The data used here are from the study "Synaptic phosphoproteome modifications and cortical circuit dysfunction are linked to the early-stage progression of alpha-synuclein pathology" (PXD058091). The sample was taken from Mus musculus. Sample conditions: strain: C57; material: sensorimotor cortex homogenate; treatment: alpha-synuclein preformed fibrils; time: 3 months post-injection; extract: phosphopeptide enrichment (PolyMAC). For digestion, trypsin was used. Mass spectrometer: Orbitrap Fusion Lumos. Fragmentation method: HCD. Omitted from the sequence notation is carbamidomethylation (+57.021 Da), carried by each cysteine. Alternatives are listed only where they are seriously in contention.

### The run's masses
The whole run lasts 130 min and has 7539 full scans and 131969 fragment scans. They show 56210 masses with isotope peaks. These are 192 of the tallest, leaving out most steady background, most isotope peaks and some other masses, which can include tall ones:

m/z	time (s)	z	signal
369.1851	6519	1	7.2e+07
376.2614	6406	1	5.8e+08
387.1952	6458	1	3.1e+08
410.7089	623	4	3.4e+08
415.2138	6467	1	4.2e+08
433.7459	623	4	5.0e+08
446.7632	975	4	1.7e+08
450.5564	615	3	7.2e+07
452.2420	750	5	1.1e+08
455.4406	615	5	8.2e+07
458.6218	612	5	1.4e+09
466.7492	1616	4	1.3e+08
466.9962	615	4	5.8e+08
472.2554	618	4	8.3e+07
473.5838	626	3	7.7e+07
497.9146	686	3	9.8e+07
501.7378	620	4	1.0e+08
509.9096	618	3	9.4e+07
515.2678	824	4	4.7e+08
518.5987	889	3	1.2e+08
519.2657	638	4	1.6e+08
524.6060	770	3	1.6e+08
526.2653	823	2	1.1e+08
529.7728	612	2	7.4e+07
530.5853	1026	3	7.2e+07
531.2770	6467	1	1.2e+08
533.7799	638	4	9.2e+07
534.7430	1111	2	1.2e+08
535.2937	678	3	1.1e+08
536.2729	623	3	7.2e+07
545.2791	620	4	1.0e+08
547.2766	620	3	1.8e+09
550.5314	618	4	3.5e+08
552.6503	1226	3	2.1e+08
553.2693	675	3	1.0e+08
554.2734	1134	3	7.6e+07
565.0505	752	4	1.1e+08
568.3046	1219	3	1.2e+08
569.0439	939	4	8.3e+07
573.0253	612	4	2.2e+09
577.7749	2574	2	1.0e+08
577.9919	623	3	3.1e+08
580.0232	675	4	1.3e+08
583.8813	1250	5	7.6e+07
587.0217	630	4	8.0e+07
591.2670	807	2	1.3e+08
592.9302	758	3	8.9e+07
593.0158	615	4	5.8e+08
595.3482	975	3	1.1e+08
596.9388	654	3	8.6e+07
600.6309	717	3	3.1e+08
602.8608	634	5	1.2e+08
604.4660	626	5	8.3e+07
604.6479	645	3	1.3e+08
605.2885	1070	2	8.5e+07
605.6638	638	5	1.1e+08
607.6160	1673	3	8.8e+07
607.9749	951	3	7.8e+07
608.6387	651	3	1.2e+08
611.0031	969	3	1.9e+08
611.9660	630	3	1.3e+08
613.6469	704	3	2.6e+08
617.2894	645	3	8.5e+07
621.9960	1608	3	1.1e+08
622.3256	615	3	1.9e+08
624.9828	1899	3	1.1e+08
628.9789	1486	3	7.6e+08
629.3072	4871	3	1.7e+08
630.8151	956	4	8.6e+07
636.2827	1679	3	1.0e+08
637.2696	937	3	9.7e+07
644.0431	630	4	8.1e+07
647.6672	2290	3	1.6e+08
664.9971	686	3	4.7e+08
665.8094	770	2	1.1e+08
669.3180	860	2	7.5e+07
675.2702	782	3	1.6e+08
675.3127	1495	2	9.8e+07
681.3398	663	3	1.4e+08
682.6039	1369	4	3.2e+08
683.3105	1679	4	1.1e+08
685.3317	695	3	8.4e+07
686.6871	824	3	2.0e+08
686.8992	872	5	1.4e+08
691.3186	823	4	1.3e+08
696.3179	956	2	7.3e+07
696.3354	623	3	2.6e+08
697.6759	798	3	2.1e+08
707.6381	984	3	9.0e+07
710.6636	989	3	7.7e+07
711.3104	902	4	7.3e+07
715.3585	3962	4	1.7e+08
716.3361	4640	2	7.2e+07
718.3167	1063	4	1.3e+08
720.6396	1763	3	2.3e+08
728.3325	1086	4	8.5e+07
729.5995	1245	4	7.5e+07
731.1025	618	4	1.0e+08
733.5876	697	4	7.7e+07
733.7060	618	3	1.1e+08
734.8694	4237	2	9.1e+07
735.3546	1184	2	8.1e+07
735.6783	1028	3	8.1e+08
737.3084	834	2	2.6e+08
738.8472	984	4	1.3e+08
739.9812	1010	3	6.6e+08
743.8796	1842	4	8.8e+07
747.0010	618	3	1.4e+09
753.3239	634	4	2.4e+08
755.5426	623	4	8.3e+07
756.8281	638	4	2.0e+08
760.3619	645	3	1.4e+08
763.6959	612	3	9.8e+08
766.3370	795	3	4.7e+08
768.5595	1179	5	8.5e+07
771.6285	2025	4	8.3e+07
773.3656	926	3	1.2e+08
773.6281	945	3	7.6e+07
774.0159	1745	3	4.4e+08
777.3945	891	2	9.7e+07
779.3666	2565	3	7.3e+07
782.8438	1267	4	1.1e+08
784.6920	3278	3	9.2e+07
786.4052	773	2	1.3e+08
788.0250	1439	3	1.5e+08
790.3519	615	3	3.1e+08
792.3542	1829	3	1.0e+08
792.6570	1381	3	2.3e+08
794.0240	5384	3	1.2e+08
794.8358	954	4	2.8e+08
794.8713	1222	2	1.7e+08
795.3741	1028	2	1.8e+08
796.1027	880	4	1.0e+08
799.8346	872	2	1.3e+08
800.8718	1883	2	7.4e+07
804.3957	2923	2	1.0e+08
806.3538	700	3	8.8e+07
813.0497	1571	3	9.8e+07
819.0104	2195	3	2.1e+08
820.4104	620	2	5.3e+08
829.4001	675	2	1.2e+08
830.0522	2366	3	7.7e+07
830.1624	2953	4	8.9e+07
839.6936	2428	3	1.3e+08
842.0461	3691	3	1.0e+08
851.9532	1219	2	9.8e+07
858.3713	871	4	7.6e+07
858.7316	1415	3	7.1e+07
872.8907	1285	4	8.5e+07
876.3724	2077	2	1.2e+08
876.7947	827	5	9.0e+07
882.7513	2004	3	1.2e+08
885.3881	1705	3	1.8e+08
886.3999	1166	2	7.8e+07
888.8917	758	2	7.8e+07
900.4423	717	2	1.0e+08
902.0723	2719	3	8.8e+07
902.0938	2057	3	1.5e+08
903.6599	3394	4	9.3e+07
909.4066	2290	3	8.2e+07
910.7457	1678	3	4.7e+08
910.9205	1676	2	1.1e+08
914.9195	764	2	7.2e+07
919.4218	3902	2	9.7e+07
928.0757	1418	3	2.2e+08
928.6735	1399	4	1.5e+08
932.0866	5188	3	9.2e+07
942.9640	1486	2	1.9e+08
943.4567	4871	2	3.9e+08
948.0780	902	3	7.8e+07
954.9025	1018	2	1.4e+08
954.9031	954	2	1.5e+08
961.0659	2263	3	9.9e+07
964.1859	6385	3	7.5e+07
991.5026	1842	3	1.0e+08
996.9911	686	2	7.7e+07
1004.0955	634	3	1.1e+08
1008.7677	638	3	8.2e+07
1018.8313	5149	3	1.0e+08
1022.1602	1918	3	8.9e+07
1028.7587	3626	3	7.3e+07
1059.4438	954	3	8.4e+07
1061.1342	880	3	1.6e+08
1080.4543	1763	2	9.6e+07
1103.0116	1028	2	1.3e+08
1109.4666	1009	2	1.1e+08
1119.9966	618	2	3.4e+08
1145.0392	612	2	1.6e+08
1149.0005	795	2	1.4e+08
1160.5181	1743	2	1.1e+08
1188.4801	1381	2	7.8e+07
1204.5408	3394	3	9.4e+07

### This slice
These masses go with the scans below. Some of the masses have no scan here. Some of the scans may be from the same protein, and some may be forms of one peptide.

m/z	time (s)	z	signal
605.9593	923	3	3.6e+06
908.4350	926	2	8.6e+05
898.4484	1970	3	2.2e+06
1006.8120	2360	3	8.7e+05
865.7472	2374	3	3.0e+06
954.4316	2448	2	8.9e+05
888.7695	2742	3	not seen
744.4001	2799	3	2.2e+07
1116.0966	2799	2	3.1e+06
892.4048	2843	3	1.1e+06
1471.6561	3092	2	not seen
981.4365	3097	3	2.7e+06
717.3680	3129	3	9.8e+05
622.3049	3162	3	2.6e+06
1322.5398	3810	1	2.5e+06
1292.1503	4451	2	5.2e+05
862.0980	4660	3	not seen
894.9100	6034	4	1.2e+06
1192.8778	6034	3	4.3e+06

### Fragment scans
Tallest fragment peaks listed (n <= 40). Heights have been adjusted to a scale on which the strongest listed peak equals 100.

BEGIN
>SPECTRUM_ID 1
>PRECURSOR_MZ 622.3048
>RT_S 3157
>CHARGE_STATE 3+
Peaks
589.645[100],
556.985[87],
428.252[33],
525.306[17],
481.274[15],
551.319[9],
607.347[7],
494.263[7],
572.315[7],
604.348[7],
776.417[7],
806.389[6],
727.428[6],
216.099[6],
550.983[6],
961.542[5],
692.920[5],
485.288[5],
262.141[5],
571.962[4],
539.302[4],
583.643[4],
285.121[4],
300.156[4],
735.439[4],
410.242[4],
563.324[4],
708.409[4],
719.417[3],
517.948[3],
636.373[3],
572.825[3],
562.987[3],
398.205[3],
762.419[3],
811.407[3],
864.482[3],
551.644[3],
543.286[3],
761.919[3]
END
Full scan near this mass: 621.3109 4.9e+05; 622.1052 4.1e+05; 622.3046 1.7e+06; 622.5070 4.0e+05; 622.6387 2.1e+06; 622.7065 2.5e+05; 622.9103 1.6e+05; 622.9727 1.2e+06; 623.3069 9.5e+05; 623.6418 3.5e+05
Ion assignments: 589.645 precursor-H3PO4 3+ | 481.274 y8 2+ | 607.347 y5 | 776.417 y13-H3PO4 2+ | 806.389 b7-H3PO4 | 216.099 b2 | 961.542 y8 | 692.920 y12-H3PO4 2+ | 262.141 y2 | 285.121 b3-H3PO4 | 735.439 y6 | 636.373 y11-H3PO4 2+ | 398.205 b4-H3PO4 | 864.482 y7
Interpretation: SQS[Phospho]LKS[Phospho]IPEKFVVDK, probability 98%

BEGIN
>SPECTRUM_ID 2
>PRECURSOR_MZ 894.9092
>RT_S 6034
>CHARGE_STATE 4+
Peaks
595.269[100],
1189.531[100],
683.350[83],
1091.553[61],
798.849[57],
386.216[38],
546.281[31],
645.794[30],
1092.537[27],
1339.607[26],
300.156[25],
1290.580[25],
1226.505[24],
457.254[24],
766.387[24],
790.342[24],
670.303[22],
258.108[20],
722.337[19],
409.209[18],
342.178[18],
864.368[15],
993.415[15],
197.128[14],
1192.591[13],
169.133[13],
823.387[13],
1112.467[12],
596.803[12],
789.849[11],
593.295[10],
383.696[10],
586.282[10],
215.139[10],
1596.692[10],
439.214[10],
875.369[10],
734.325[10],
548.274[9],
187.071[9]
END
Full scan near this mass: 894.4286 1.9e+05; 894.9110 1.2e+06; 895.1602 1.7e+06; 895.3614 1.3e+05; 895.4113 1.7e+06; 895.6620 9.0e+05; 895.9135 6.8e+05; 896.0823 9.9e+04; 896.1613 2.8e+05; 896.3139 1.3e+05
Ion assignments: 595.269 y10 2+ | 1189.531 y10 | 683.350 y6 | 1091.553 y10-H3PO4 | 386.216 y3 | 546.281 y10-H3PO4 2+ | 645.794 y11 2+ | 300.156 internal LGE | 1290.580 y11 | 1226.505 b10 | 457.254 y4 | 766.387 y7-H3PO4 | 258.108 internal QE | 722.337 b6 | 342.178 y6 2+ | 864.368 y7 | 993.415 y8 | 197.128 b2-H2O | 1192.591 y11-H3PO4 | 823.387 b7 | 1112.467 b9 | 596.803 y11-H3PO4 2+ | 593.295 b5 | 383.696 y7-H3PO4 2+ | 215.139 b2 | 1596.692 b13 | 187.071 internal GE
Interpretation: LTYSQETCENLQEMLGELFTPVET[Phospho]PEAPNR, probability 99%

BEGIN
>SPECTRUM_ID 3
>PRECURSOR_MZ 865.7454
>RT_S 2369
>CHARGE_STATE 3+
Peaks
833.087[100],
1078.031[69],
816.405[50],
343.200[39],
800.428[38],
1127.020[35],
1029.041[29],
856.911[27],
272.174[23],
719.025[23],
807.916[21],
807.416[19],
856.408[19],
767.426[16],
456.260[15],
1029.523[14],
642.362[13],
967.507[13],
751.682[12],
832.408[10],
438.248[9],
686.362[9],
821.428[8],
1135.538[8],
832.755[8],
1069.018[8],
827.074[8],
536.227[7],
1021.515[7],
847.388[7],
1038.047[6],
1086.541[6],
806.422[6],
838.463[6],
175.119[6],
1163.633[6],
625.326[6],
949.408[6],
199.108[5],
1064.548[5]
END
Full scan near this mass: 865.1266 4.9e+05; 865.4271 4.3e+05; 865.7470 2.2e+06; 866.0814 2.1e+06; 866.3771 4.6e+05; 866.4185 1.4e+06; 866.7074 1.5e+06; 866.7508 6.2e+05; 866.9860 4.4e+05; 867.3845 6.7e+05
Ion assignments: 833.087 precursor-H3PO4 3+ | 1078.031 y21-H3PO4 2+ | 343.200 b3 | 1127.020 y21 2+ | 272.174 y2 | 456.260 y4 | 967.507 b9 | 751.682 y21 3+ | 438.248 y4-H2O | 821.428 b8-NH3 | 1135.538 y22-H3PO4 2+ | 1021.515 b20-H3PO4 2+ | 838.463 b8 | 175.119 y1 | 1163.633 b11 | 199.108 internal PT | 1064.548 b10
Interpretation: KVDPPTTVEPVSLGKADS[Phospho]AS[Phospho]PSPR, probability 35%; or KVDPPTTVEPVSLGKADSAS[Phospho]PS[Phospho]PR, probability 25%; or KVDPPTTVEPVSLGKADS[Phospho]ASPS[Phospho]PR, probability 15%; or KVDPPTTVEPVS[Phospho]LGKADSAS[Phospho]PSPR, probability 5%
Too few site-determining ions to place the modification firmly.

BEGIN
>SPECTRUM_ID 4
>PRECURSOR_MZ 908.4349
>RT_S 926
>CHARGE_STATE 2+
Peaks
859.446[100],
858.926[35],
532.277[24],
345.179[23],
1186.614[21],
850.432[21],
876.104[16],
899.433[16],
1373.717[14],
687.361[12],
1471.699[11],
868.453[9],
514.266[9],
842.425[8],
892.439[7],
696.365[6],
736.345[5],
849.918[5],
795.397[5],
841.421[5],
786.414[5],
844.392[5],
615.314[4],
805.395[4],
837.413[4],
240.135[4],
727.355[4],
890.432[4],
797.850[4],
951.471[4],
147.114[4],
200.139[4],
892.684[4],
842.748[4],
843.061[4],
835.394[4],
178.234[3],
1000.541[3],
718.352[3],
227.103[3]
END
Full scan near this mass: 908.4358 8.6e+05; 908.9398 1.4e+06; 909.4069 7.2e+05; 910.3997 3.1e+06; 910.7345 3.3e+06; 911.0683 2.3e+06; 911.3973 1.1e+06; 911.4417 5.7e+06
Ion assignments: 859.446 precursor-H3PO4 2+ | 532.277 y6 | 345.179 b3 | 1186.614 b11-H3PO4 | 899.433 precursor-H2O 2+ | 1373.717 y14-H3PO4 | 687.361 y14-H3PO4 2+ | 1471.699 y14 | 514.266 y6-H2O | 736.345 y14 2+ | 795.397 y16-H3PO4 2+ | 844.392 y16 2+ | 615.314 y7-H3PO4 | 727.355 y14-H2O 2+ | 147.114 y1 | 835.394 b16 2+ | 1000.541 y11-H3PO4 | 718.352 b6 | 227.103 internal PE
Interpretation: KTDPEFSGKLT[Phospho]PGSSGK, probability 85%

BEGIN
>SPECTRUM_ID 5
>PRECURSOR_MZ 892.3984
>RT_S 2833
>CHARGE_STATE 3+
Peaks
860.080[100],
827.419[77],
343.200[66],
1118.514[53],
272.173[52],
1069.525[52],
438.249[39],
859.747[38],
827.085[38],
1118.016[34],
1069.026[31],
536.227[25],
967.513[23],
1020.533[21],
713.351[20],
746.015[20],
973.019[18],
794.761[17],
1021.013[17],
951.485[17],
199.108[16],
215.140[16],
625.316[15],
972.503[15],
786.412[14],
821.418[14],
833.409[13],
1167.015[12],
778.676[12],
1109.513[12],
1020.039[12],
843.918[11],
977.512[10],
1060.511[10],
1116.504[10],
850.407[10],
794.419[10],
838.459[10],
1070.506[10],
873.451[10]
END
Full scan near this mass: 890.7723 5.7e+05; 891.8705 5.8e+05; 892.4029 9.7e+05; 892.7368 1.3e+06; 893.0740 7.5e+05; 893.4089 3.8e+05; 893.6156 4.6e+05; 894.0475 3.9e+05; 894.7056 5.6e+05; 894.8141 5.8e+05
Ion assignments: 860.080 precursor-H3PO4 3+ M+1 | 343.200 b3 | 1118.514 y21-H3PO4 2+ M+1 | 272.173 y2 | 438.249 y4-H3PO4 | 859.747 precursor-H3PO4 3+ | 1118.016 y21-H3PO4 2+ | 536.227 y4 | 967.513 b9 | 951.485 b18 2+ | 1167.015 y21 2+ | 838.459 b8 | 1070.506 b20 2+
Interpretation: KVDPPTTVEPVSLGKADS[Phospho]AS[Phospho]PS[Phospho]PR, probability 65%; or KVDPPTTVEPVS[Phospho]LGKADSAS[Phospho]PS[Phospho]PR, probability 5%
Too few site-determining ions to place the modification firmly.

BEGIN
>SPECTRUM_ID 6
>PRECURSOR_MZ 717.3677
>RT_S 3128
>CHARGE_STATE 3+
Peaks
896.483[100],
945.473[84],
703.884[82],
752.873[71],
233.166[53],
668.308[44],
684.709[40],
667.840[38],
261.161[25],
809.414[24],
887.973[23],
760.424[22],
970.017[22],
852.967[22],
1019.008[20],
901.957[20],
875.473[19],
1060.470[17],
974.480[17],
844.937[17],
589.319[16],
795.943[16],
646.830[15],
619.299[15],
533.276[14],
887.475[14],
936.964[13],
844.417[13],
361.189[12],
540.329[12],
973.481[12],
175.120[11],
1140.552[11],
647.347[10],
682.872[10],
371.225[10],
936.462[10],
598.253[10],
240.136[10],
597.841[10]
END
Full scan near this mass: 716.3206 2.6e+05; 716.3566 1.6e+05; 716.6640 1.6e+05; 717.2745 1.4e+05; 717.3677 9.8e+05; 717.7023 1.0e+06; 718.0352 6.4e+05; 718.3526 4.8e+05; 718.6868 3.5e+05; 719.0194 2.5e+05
Ion assignments: 896.483 y16-H3PO4 2+ | 945.473 y16 2+ | 703.884 y12-H3PO4 2+ | 752.873 y12 2+ | 233.166 a2 | 684.709 precursor-H3PO4 3+ | 261.161 b2 | 809.414 y13 2+ | 760.424 y13-H3PO4 2+ | 970.017 y17-H3PO4 2+ | 852.967 y15-H3PO4 2+ | 1019.008 y17 2+ | 901.957 y15 2+ | 844.937 y14 2+ | 589.319 y9 2+ | 795.943 y14-H3PO4 2+ | 646.830 y10 2+ | 533.276 b5 | 936.964 y16-NH3 2+ | 540.329 y9-H3PO4 2+ | 973.481 b9 | 175.120 y1 | 371.225 y6 2+ | 936.462 y16-H2O 2+ | 597.841 y10-H3PO4 2+
Interpretation: IFSNALPDDLRS[Phospho]PIRAER, probability 99%

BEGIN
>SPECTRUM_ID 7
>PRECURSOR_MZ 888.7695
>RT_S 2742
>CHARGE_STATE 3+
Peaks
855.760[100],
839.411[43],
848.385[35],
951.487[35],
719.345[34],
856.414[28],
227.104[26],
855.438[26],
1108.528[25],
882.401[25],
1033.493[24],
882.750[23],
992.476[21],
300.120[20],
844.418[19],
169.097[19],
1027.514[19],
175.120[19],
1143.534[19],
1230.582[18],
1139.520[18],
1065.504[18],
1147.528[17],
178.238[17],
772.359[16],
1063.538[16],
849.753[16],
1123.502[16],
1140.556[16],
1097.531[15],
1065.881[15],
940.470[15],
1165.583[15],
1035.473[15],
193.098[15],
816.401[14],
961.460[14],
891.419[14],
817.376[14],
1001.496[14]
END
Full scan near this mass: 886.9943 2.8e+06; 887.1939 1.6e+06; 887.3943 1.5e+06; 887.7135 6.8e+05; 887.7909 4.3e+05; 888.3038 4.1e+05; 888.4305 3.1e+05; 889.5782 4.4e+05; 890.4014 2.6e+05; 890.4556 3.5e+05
Ion assignments: no ion series assigned
Interpretation: unknown

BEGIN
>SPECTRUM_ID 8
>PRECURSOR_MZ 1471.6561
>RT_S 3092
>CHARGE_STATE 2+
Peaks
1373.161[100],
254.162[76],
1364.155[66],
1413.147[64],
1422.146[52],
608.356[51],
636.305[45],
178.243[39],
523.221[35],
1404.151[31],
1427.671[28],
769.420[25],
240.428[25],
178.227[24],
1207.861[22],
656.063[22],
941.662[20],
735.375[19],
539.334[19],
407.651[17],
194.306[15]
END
Ion assignments: 254.162 b2 | 1422.146 precursor-H3PO4 2+ | 608.356 b6-H3PO4 | 636.305 y5 | 523.221 y4 | 735.375 y6 | 539.334 b5
Interpretation: RPVSVS[Phospho]PSSS[Phospho]QEISENQYAVICSEK picked at isotope +1, probability 25%; or RPVSVS[Phospho]PSS[Phospho]SQEISENQYAVICSEK picked at isotope +1, probability 25%; or RPVSVS[Phospho]PS[Phospho]SSQEISENQYAVICSEK picked at isotope +1, probability 20%; or RPVSVS[Phospho]PSSSQEIS[Phospho]ENQYAVICSEK picked at isotope +1, probability 5%
Too few site-determining ions to place the modification firmly.

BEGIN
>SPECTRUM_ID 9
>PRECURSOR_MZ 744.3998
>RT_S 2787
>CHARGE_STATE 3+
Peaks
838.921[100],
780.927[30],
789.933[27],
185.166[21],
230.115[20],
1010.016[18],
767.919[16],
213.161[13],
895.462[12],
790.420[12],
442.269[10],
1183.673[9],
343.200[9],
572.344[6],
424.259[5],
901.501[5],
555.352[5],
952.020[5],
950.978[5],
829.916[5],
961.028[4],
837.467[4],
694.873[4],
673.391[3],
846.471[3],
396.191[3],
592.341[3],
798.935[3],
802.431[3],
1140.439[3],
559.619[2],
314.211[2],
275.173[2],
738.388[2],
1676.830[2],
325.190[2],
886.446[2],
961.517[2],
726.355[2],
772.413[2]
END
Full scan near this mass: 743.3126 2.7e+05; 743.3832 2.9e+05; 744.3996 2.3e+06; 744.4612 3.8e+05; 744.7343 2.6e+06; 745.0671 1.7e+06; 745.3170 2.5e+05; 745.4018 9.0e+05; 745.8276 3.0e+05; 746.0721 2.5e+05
Ion assignments: 838.921 y16 2+ | 789.933 y16-H3PO4 2+ | 185.166 a2 | 230.115 internal TQ | 1010.016 y19 2+ | 213.161 b2 | 895.462 y17 2+ | 442.269 b4 | 1183.673 y11 | 343.200 internal ITQ | 572.344 y5 | 424.259 b4-H2O | 901.501 y8 | 555.352 b5 | 950.978 y18-NH3 2+ | 829.916 y16-H2O 2+ | 961.028 y19-H3PO4 2+ | 673.391 y6 | 846.471 y17-H3PO4 2+ | 592.341 y11 2+ | 802.431 y7 | 314.211 b3 | 275.173 y2 | 738.388 precursor-H2O 3+ | 1676.830 y16 | 325.190 internal ITQ-H2O | 886.446 y17-H2O 2+ | 726.355 y13 2+
Interpretation: VITQIPGATS[Phospho]PGKVETPSLQK, probability 85%; or VITQIPGAT[Phospho]SPGKVETPSLQK, probability 10%
Too few site-determining ions to place the modification firmly.

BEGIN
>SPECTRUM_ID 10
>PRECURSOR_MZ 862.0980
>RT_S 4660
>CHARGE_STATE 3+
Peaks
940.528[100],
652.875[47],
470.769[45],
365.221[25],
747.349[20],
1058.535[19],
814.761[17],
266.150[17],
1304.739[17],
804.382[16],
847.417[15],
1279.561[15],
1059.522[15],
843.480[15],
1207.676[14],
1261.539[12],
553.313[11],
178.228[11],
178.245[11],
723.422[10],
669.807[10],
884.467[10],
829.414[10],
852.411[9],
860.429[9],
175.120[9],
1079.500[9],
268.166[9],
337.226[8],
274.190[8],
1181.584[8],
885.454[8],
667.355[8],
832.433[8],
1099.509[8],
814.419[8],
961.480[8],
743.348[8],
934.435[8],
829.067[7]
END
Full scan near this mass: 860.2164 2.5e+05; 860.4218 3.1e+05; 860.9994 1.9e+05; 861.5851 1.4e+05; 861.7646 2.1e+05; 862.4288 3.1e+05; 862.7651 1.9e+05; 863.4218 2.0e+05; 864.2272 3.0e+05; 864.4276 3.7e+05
Ion assignments: 940.528 y8 | 652.875 y12 2+ | 470.769 y8 2+ | 365.221 internal PPAV | 266.150 internal APP | 1304.739 y12 | 1279.561 b13 | 843.480 y7 | 1207.676 y11 | 1261.539 b13-H2O | 175.120 y1 | 268.166 internal PAV | 274.190 y2 | 1181.584 b13-H3PO4 | 743.348 b8-H3PO4
Interpretation: S[Phospho]VATGPM[Oxidation]TPQAAAPPAVPPVFPEVR picked at isotope +1, probability 40%; or SVATGPM[Oxidation]T[Phospho]PQAAAPPAVPPVFPEVR picked at isotope +1, probability 35%; or SVAT[Phospho]GPM[Oxidation]TPQAAAPPAVPPVFPEVR picked at isotope +1, probability 15%
Too few site-determining ions to place the modification firmly.

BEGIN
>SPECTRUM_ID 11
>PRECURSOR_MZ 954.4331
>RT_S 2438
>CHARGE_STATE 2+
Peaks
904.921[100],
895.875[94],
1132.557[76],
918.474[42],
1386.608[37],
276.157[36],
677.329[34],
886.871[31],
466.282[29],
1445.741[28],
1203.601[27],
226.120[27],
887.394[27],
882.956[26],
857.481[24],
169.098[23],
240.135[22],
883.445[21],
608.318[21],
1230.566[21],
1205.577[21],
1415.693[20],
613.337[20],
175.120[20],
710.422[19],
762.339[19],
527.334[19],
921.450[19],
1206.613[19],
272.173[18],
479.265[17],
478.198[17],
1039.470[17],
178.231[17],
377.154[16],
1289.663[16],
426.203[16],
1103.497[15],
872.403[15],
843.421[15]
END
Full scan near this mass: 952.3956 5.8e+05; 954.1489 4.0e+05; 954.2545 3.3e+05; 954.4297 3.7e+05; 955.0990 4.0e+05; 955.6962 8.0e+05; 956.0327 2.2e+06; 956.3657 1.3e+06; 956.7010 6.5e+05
Ion assignments: 1132.557 y11-H3PO4 | 677.329 b6 | 466.282 y4 | 1203.601 y12-H3PO4 | 226.120 internal GAP | 175.120 y1 | 272.173 y2 | 478.198 b4
Interpretation: DNFTKAPS[Phospho]WDAGAPPPR picked at isotope +1, probability 90%

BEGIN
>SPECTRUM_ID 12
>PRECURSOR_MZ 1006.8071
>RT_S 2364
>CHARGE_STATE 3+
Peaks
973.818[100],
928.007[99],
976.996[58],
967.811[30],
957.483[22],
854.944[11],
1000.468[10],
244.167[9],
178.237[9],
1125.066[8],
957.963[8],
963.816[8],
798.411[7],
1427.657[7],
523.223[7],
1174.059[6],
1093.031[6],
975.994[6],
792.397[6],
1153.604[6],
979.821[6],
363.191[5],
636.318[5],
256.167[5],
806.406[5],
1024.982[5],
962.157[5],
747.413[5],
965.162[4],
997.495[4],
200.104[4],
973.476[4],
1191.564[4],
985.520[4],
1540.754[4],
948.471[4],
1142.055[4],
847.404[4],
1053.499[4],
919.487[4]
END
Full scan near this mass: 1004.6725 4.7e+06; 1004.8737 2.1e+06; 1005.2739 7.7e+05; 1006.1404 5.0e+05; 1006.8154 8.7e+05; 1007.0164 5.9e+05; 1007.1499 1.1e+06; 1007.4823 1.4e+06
Ion assignments: 973.818 precursor-H3PO4 3+ | 854.944 b16-H3PO4 2+ | 1000.468 precursor-H2O 3+ | 1427.657 y12 | 523.223 y4 | 1093.031 b20-H3PO4 2+ | 975.994 b18-H3PO4 2+ | 363.191 y3 | 806.406 y7 | 1024.982 b18 2+ | 1191.564 b21 2+ | 1540.754 y13
Interpretation: RRPVSVS[Phospho]PSSSQEISENQYAVICSEK picked at isotope +1, probability 50%; or RRPVS[Phospho]VSPSSSQEISENQYAVICSEK picked at isotope +1, probability 10%; or RRPVSVSPS[Phospho]SSQEISENQYAVICSEK picked at isotope +1, probability 10%; or RRPVSVSPSSS[Phospho]QEISENQYAVICSEK picked at isotope +1, probability 10%
Too few site-determining ions to place the modification firmly.

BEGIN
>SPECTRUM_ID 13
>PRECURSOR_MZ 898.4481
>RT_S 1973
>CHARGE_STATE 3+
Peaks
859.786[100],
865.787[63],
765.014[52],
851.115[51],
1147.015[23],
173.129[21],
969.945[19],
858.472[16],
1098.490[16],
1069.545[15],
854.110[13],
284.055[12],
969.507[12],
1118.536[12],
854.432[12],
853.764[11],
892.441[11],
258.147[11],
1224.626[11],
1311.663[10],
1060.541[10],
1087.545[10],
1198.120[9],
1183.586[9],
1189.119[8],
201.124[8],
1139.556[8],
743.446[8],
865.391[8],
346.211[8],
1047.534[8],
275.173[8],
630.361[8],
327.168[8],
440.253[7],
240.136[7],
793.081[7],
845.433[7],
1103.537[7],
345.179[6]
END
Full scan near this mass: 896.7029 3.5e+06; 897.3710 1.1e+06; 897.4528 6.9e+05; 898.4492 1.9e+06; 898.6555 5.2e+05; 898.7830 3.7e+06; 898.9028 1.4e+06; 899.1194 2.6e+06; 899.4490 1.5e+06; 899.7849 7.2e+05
Ion assignments: 865.787 precursor-H3PO4 3+ | 173.129 a2 | 858.472 y9 | 1069.545 y21-H3PO4 2+ | 969.507 b9 | 1118.536 y21 2+ | 892.441 precursor-H2O 3+ | 258.147 b3 | 1224.626 b12 | 1311.663 b13 | 1198.120 y24-H3PO4 2+ | 201.124 b2 | 743.446 y8 | 346.211 y3 | 275.173 y2 | 630.361 y7 | 327.168 b4-H2O | 440.253 b5-H2O | 240.136 b3-H2O | 1103.537 b21 2+ | 345.179 b4
Interpretation: SIGSLPEREPSASTS[Phospho]QKDLAAAAAQK, probability 65%; or SIGSLPEREPSAST[Phospho]SQKDLAAAAAQK, probability 25%; or SIGSLPEREPSAS[Phospho]TSQKDLAAAAAQK, probability 5%
Too few site-determining ions to place the modification firmly.

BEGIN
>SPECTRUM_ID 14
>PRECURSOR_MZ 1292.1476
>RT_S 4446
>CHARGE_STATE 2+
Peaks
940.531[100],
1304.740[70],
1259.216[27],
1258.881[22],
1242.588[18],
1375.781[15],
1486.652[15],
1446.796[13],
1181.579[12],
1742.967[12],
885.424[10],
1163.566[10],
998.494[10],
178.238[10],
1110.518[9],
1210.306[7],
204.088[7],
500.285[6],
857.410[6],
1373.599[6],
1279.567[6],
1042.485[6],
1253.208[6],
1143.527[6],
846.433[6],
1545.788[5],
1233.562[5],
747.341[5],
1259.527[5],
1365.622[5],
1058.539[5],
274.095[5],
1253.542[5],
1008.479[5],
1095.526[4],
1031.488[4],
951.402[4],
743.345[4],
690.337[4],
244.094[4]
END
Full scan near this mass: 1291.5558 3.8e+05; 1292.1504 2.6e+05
Ion assignments: 940.531 y8 | 1304.740 y12 | 1375.781 y13 | 1742.967 y17 | 500.285 y4 | 1545.788 b17-H3PO4 | 743.345 b8-H3PO4
Interpretation: S[Phospho]VATGPM[Oxidation]TPQAAAPPAVPPVFPEVR, probability 45%; or SVATGPM[Oxidation]T[Phospho]PQAAAPPAVPPVFPEVR, probability 35%; or SVAT[Phospho]GPM[Oxidation]TPQAAAPPAVPPVFPEVR, probability 10%
Too few site-determining ions to place the modification firmly.

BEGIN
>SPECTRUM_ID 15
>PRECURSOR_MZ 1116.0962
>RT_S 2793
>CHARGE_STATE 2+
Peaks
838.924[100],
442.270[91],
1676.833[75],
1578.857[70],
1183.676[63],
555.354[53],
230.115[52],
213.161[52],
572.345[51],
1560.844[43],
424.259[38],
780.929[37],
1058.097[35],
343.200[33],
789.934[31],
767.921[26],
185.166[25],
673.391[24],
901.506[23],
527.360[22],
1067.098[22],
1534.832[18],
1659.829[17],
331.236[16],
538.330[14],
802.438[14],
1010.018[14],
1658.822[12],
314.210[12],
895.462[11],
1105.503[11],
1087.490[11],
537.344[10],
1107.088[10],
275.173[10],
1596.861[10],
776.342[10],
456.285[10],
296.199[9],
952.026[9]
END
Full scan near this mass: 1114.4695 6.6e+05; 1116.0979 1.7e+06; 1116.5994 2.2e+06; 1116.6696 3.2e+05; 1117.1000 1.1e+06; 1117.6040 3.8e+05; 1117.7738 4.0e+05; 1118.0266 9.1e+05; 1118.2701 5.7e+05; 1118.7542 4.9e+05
Same neutral mass as scan 9, at another charge and at about the same time. The peaks in common include scan 9's y6, y7, y8, y11, y16, y16 2+, y17 2+ and y19 2+.
Ion assignments: 838.924 y16 2+ | 442.270 b4 | 1676.833 y16 | 1578.857 y16-H3PO4 | 1183.676 y11 | 555.354 b5 | 230.115 internal TQ | 213.161 b2 | 572.345 y5 | 424.259 b4-H2O | 343.200 internal ITQ | 789.934 y16-H3PO4 2+ | 185.166 a2 | 673.391 y6 | 901.506 y8 | 527.360 a5 | 1067.098 precursor-H3PO4 2+ | 1659.829 y16-H2O M+1 | 538.330 b5-NH3 | 802.438 y7 | 1010.018 y19 2+ | 1658.822 y16-H2O | 314.210 b3 | 895.462 y17 2+ | 537.344 b5-H2O | 1107.088 precursor-H2O 2+ | 275.173 y2 | 456.285 internal ITQI | 296.199 b3-H2O
Interpretation: VITQIPGATS[Phospho]PGKVETPSLQK, probability 90%; or VITQIPGAT[Phospho]SPGKVETPSLQK, probability 10%
Too few site-determining ions to place the modification firmly.

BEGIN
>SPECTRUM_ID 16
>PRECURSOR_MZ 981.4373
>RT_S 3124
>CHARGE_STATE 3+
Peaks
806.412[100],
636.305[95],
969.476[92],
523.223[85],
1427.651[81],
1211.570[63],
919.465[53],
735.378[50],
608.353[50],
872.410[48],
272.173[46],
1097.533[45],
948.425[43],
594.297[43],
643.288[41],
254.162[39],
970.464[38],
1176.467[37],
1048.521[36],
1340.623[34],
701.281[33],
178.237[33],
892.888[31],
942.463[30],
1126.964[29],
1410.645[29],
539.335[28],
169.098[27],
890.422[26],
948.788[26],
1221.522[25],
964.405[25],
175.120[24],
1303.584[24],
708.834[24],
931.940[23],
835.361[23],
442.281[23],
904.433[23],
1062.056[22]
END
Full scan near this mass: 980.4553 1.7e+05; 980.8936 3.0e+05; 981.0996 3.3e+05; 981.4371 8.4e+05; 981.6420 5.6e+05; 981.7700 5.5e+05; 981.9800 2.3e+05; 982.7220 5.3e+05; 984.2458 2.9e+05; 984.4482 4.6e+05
Ion assignments: 806.412 y7 | 636.305 y5 | 969.476 y8 | 523.223 y4 | 1427.651 y12 | 1211.570 y10 | 735.378 y6 | 608.353 b6-H3PO4 | 872.410 b8-H2O | 1097.533 y9 | 254.162 b2 | 1340.623 y11 | 701.281 b12 2+ | 1410.645 y12-NH3 | 539.335 b5 | 890.422 b8 | 1303.584 b12-H3PO4 | 708.834 b13-H3PO4 2+
Interpretation: RPVSVS[Phospho]PSS[Phospho]SQEISENQYAVICSEK picked at isotope +1, probability 40%; or RPVSVS[Phospho]PSSS[Phospho]QEISENQYAVICSEK picked at isotope +1, probability 40%; or RPVSVS[Phospho]PS[Phospho]SSQEISENQYAVICSEK picked at isotope +1, probability 20%
Too few site-determining ions to place the modification firmly.

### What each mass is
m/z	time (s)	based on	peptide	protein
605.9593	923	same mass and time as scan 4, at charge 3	KTDPEFSGKLT[Phospho]PGSSGK	Gprin1
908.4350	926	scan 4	KTDPEFSGKLT[Phospho]PGSSGK	Gprin1
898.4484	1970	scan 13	SIGSLPEREPSASTS[Phospho]QKDLAAAAAQK (site uncertain)	Gprin1
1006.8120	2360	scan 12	RRPVSVS[Phospho]PSSSQEISENQYAVICSEK picked at isotope +1 (uncertain)	Stxbp5, if the peptide is right
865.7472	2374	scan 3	KVDPPTTVEPVSLGKADS[Phospho]AS[Phospho]PSPR (site uncertain)	Gprin1
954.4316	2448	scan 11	DNFTKAPS[Phospho]WDAGAPPPR picked at isotope +1	Gprin1
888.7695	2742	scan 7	unknown	-
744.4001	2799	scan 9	VITQIPGATS[Phospho]PGKVETPSLQK (site uncertain)	Gprin1
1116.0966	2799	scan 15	VITQIPGATS[Phospho]PGKVETPSLQK (site uncertain)	Gprin1
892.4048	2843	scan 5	KVDPPTTVEPVSLGKADS[Phospho]AS[Phospho]PS[Phospho]PR (uncertain)	Gprin1, if the peptide is right
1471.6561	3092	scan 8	RPVSVS[Phospho]PSSS[Phospho]QEISENQYAVICSEK picked at isotope +1 (only a guess)	Stxbp5, if the peptide is right
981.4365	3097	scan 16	RPVSVS[Phospho]PSS[Phospho]SQEISENQYAVICSEK picked at isotope +1 (site uncertain)	Stxbp5
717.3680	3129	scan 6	IFSNALPDDLRS[Phospho]PIRAER	Nrbp2
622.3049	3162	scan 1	SQS[Phospho]LKS[Phospho]IPEKFVVDK	Lrrc8c
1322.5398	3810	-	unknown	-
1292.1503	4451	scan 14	S[Phospho]VATGPM[Oxidation]TPQAAAPPAVPPVFPEVR (site uncertain)	Gprin1
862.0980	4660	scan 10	S[Phospho]VATGPM[Oxidation]TPQAAAPPAVPPVFPEVR picked at isotope +1 (site uncertain)	Gprin1
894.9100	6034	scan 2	LTYSQETCENLQEMLGELFTPVET[Phospho]PEAPNR	Stxbp5
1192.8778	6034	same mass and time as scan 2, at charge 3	LTYSQETCENLQEMLGELFTPVET[Phospho]PEAPNR	Stxbp5

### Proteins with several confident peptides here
- Scans 2 and 16: 2 peptides of Syntaxin-binding protein 5 (Stxbp5, Q8K400). These scans cover residues 898-922 and 1017-1046 of its 1152 residues. Scans 8 and 12 may belong here too.
- Scans 3, 4, 9, 10, 11, 13, 14 and 15: 6 peptides of G protein-regulated inducer of neurite outgrowth 1 (Gprin1, Q3UNH4). These scans cover residues 246-262, 567-587, 601-624, 665-690, 707-723 and 788-812 of its 932 residues. Scan 5 may belong here too.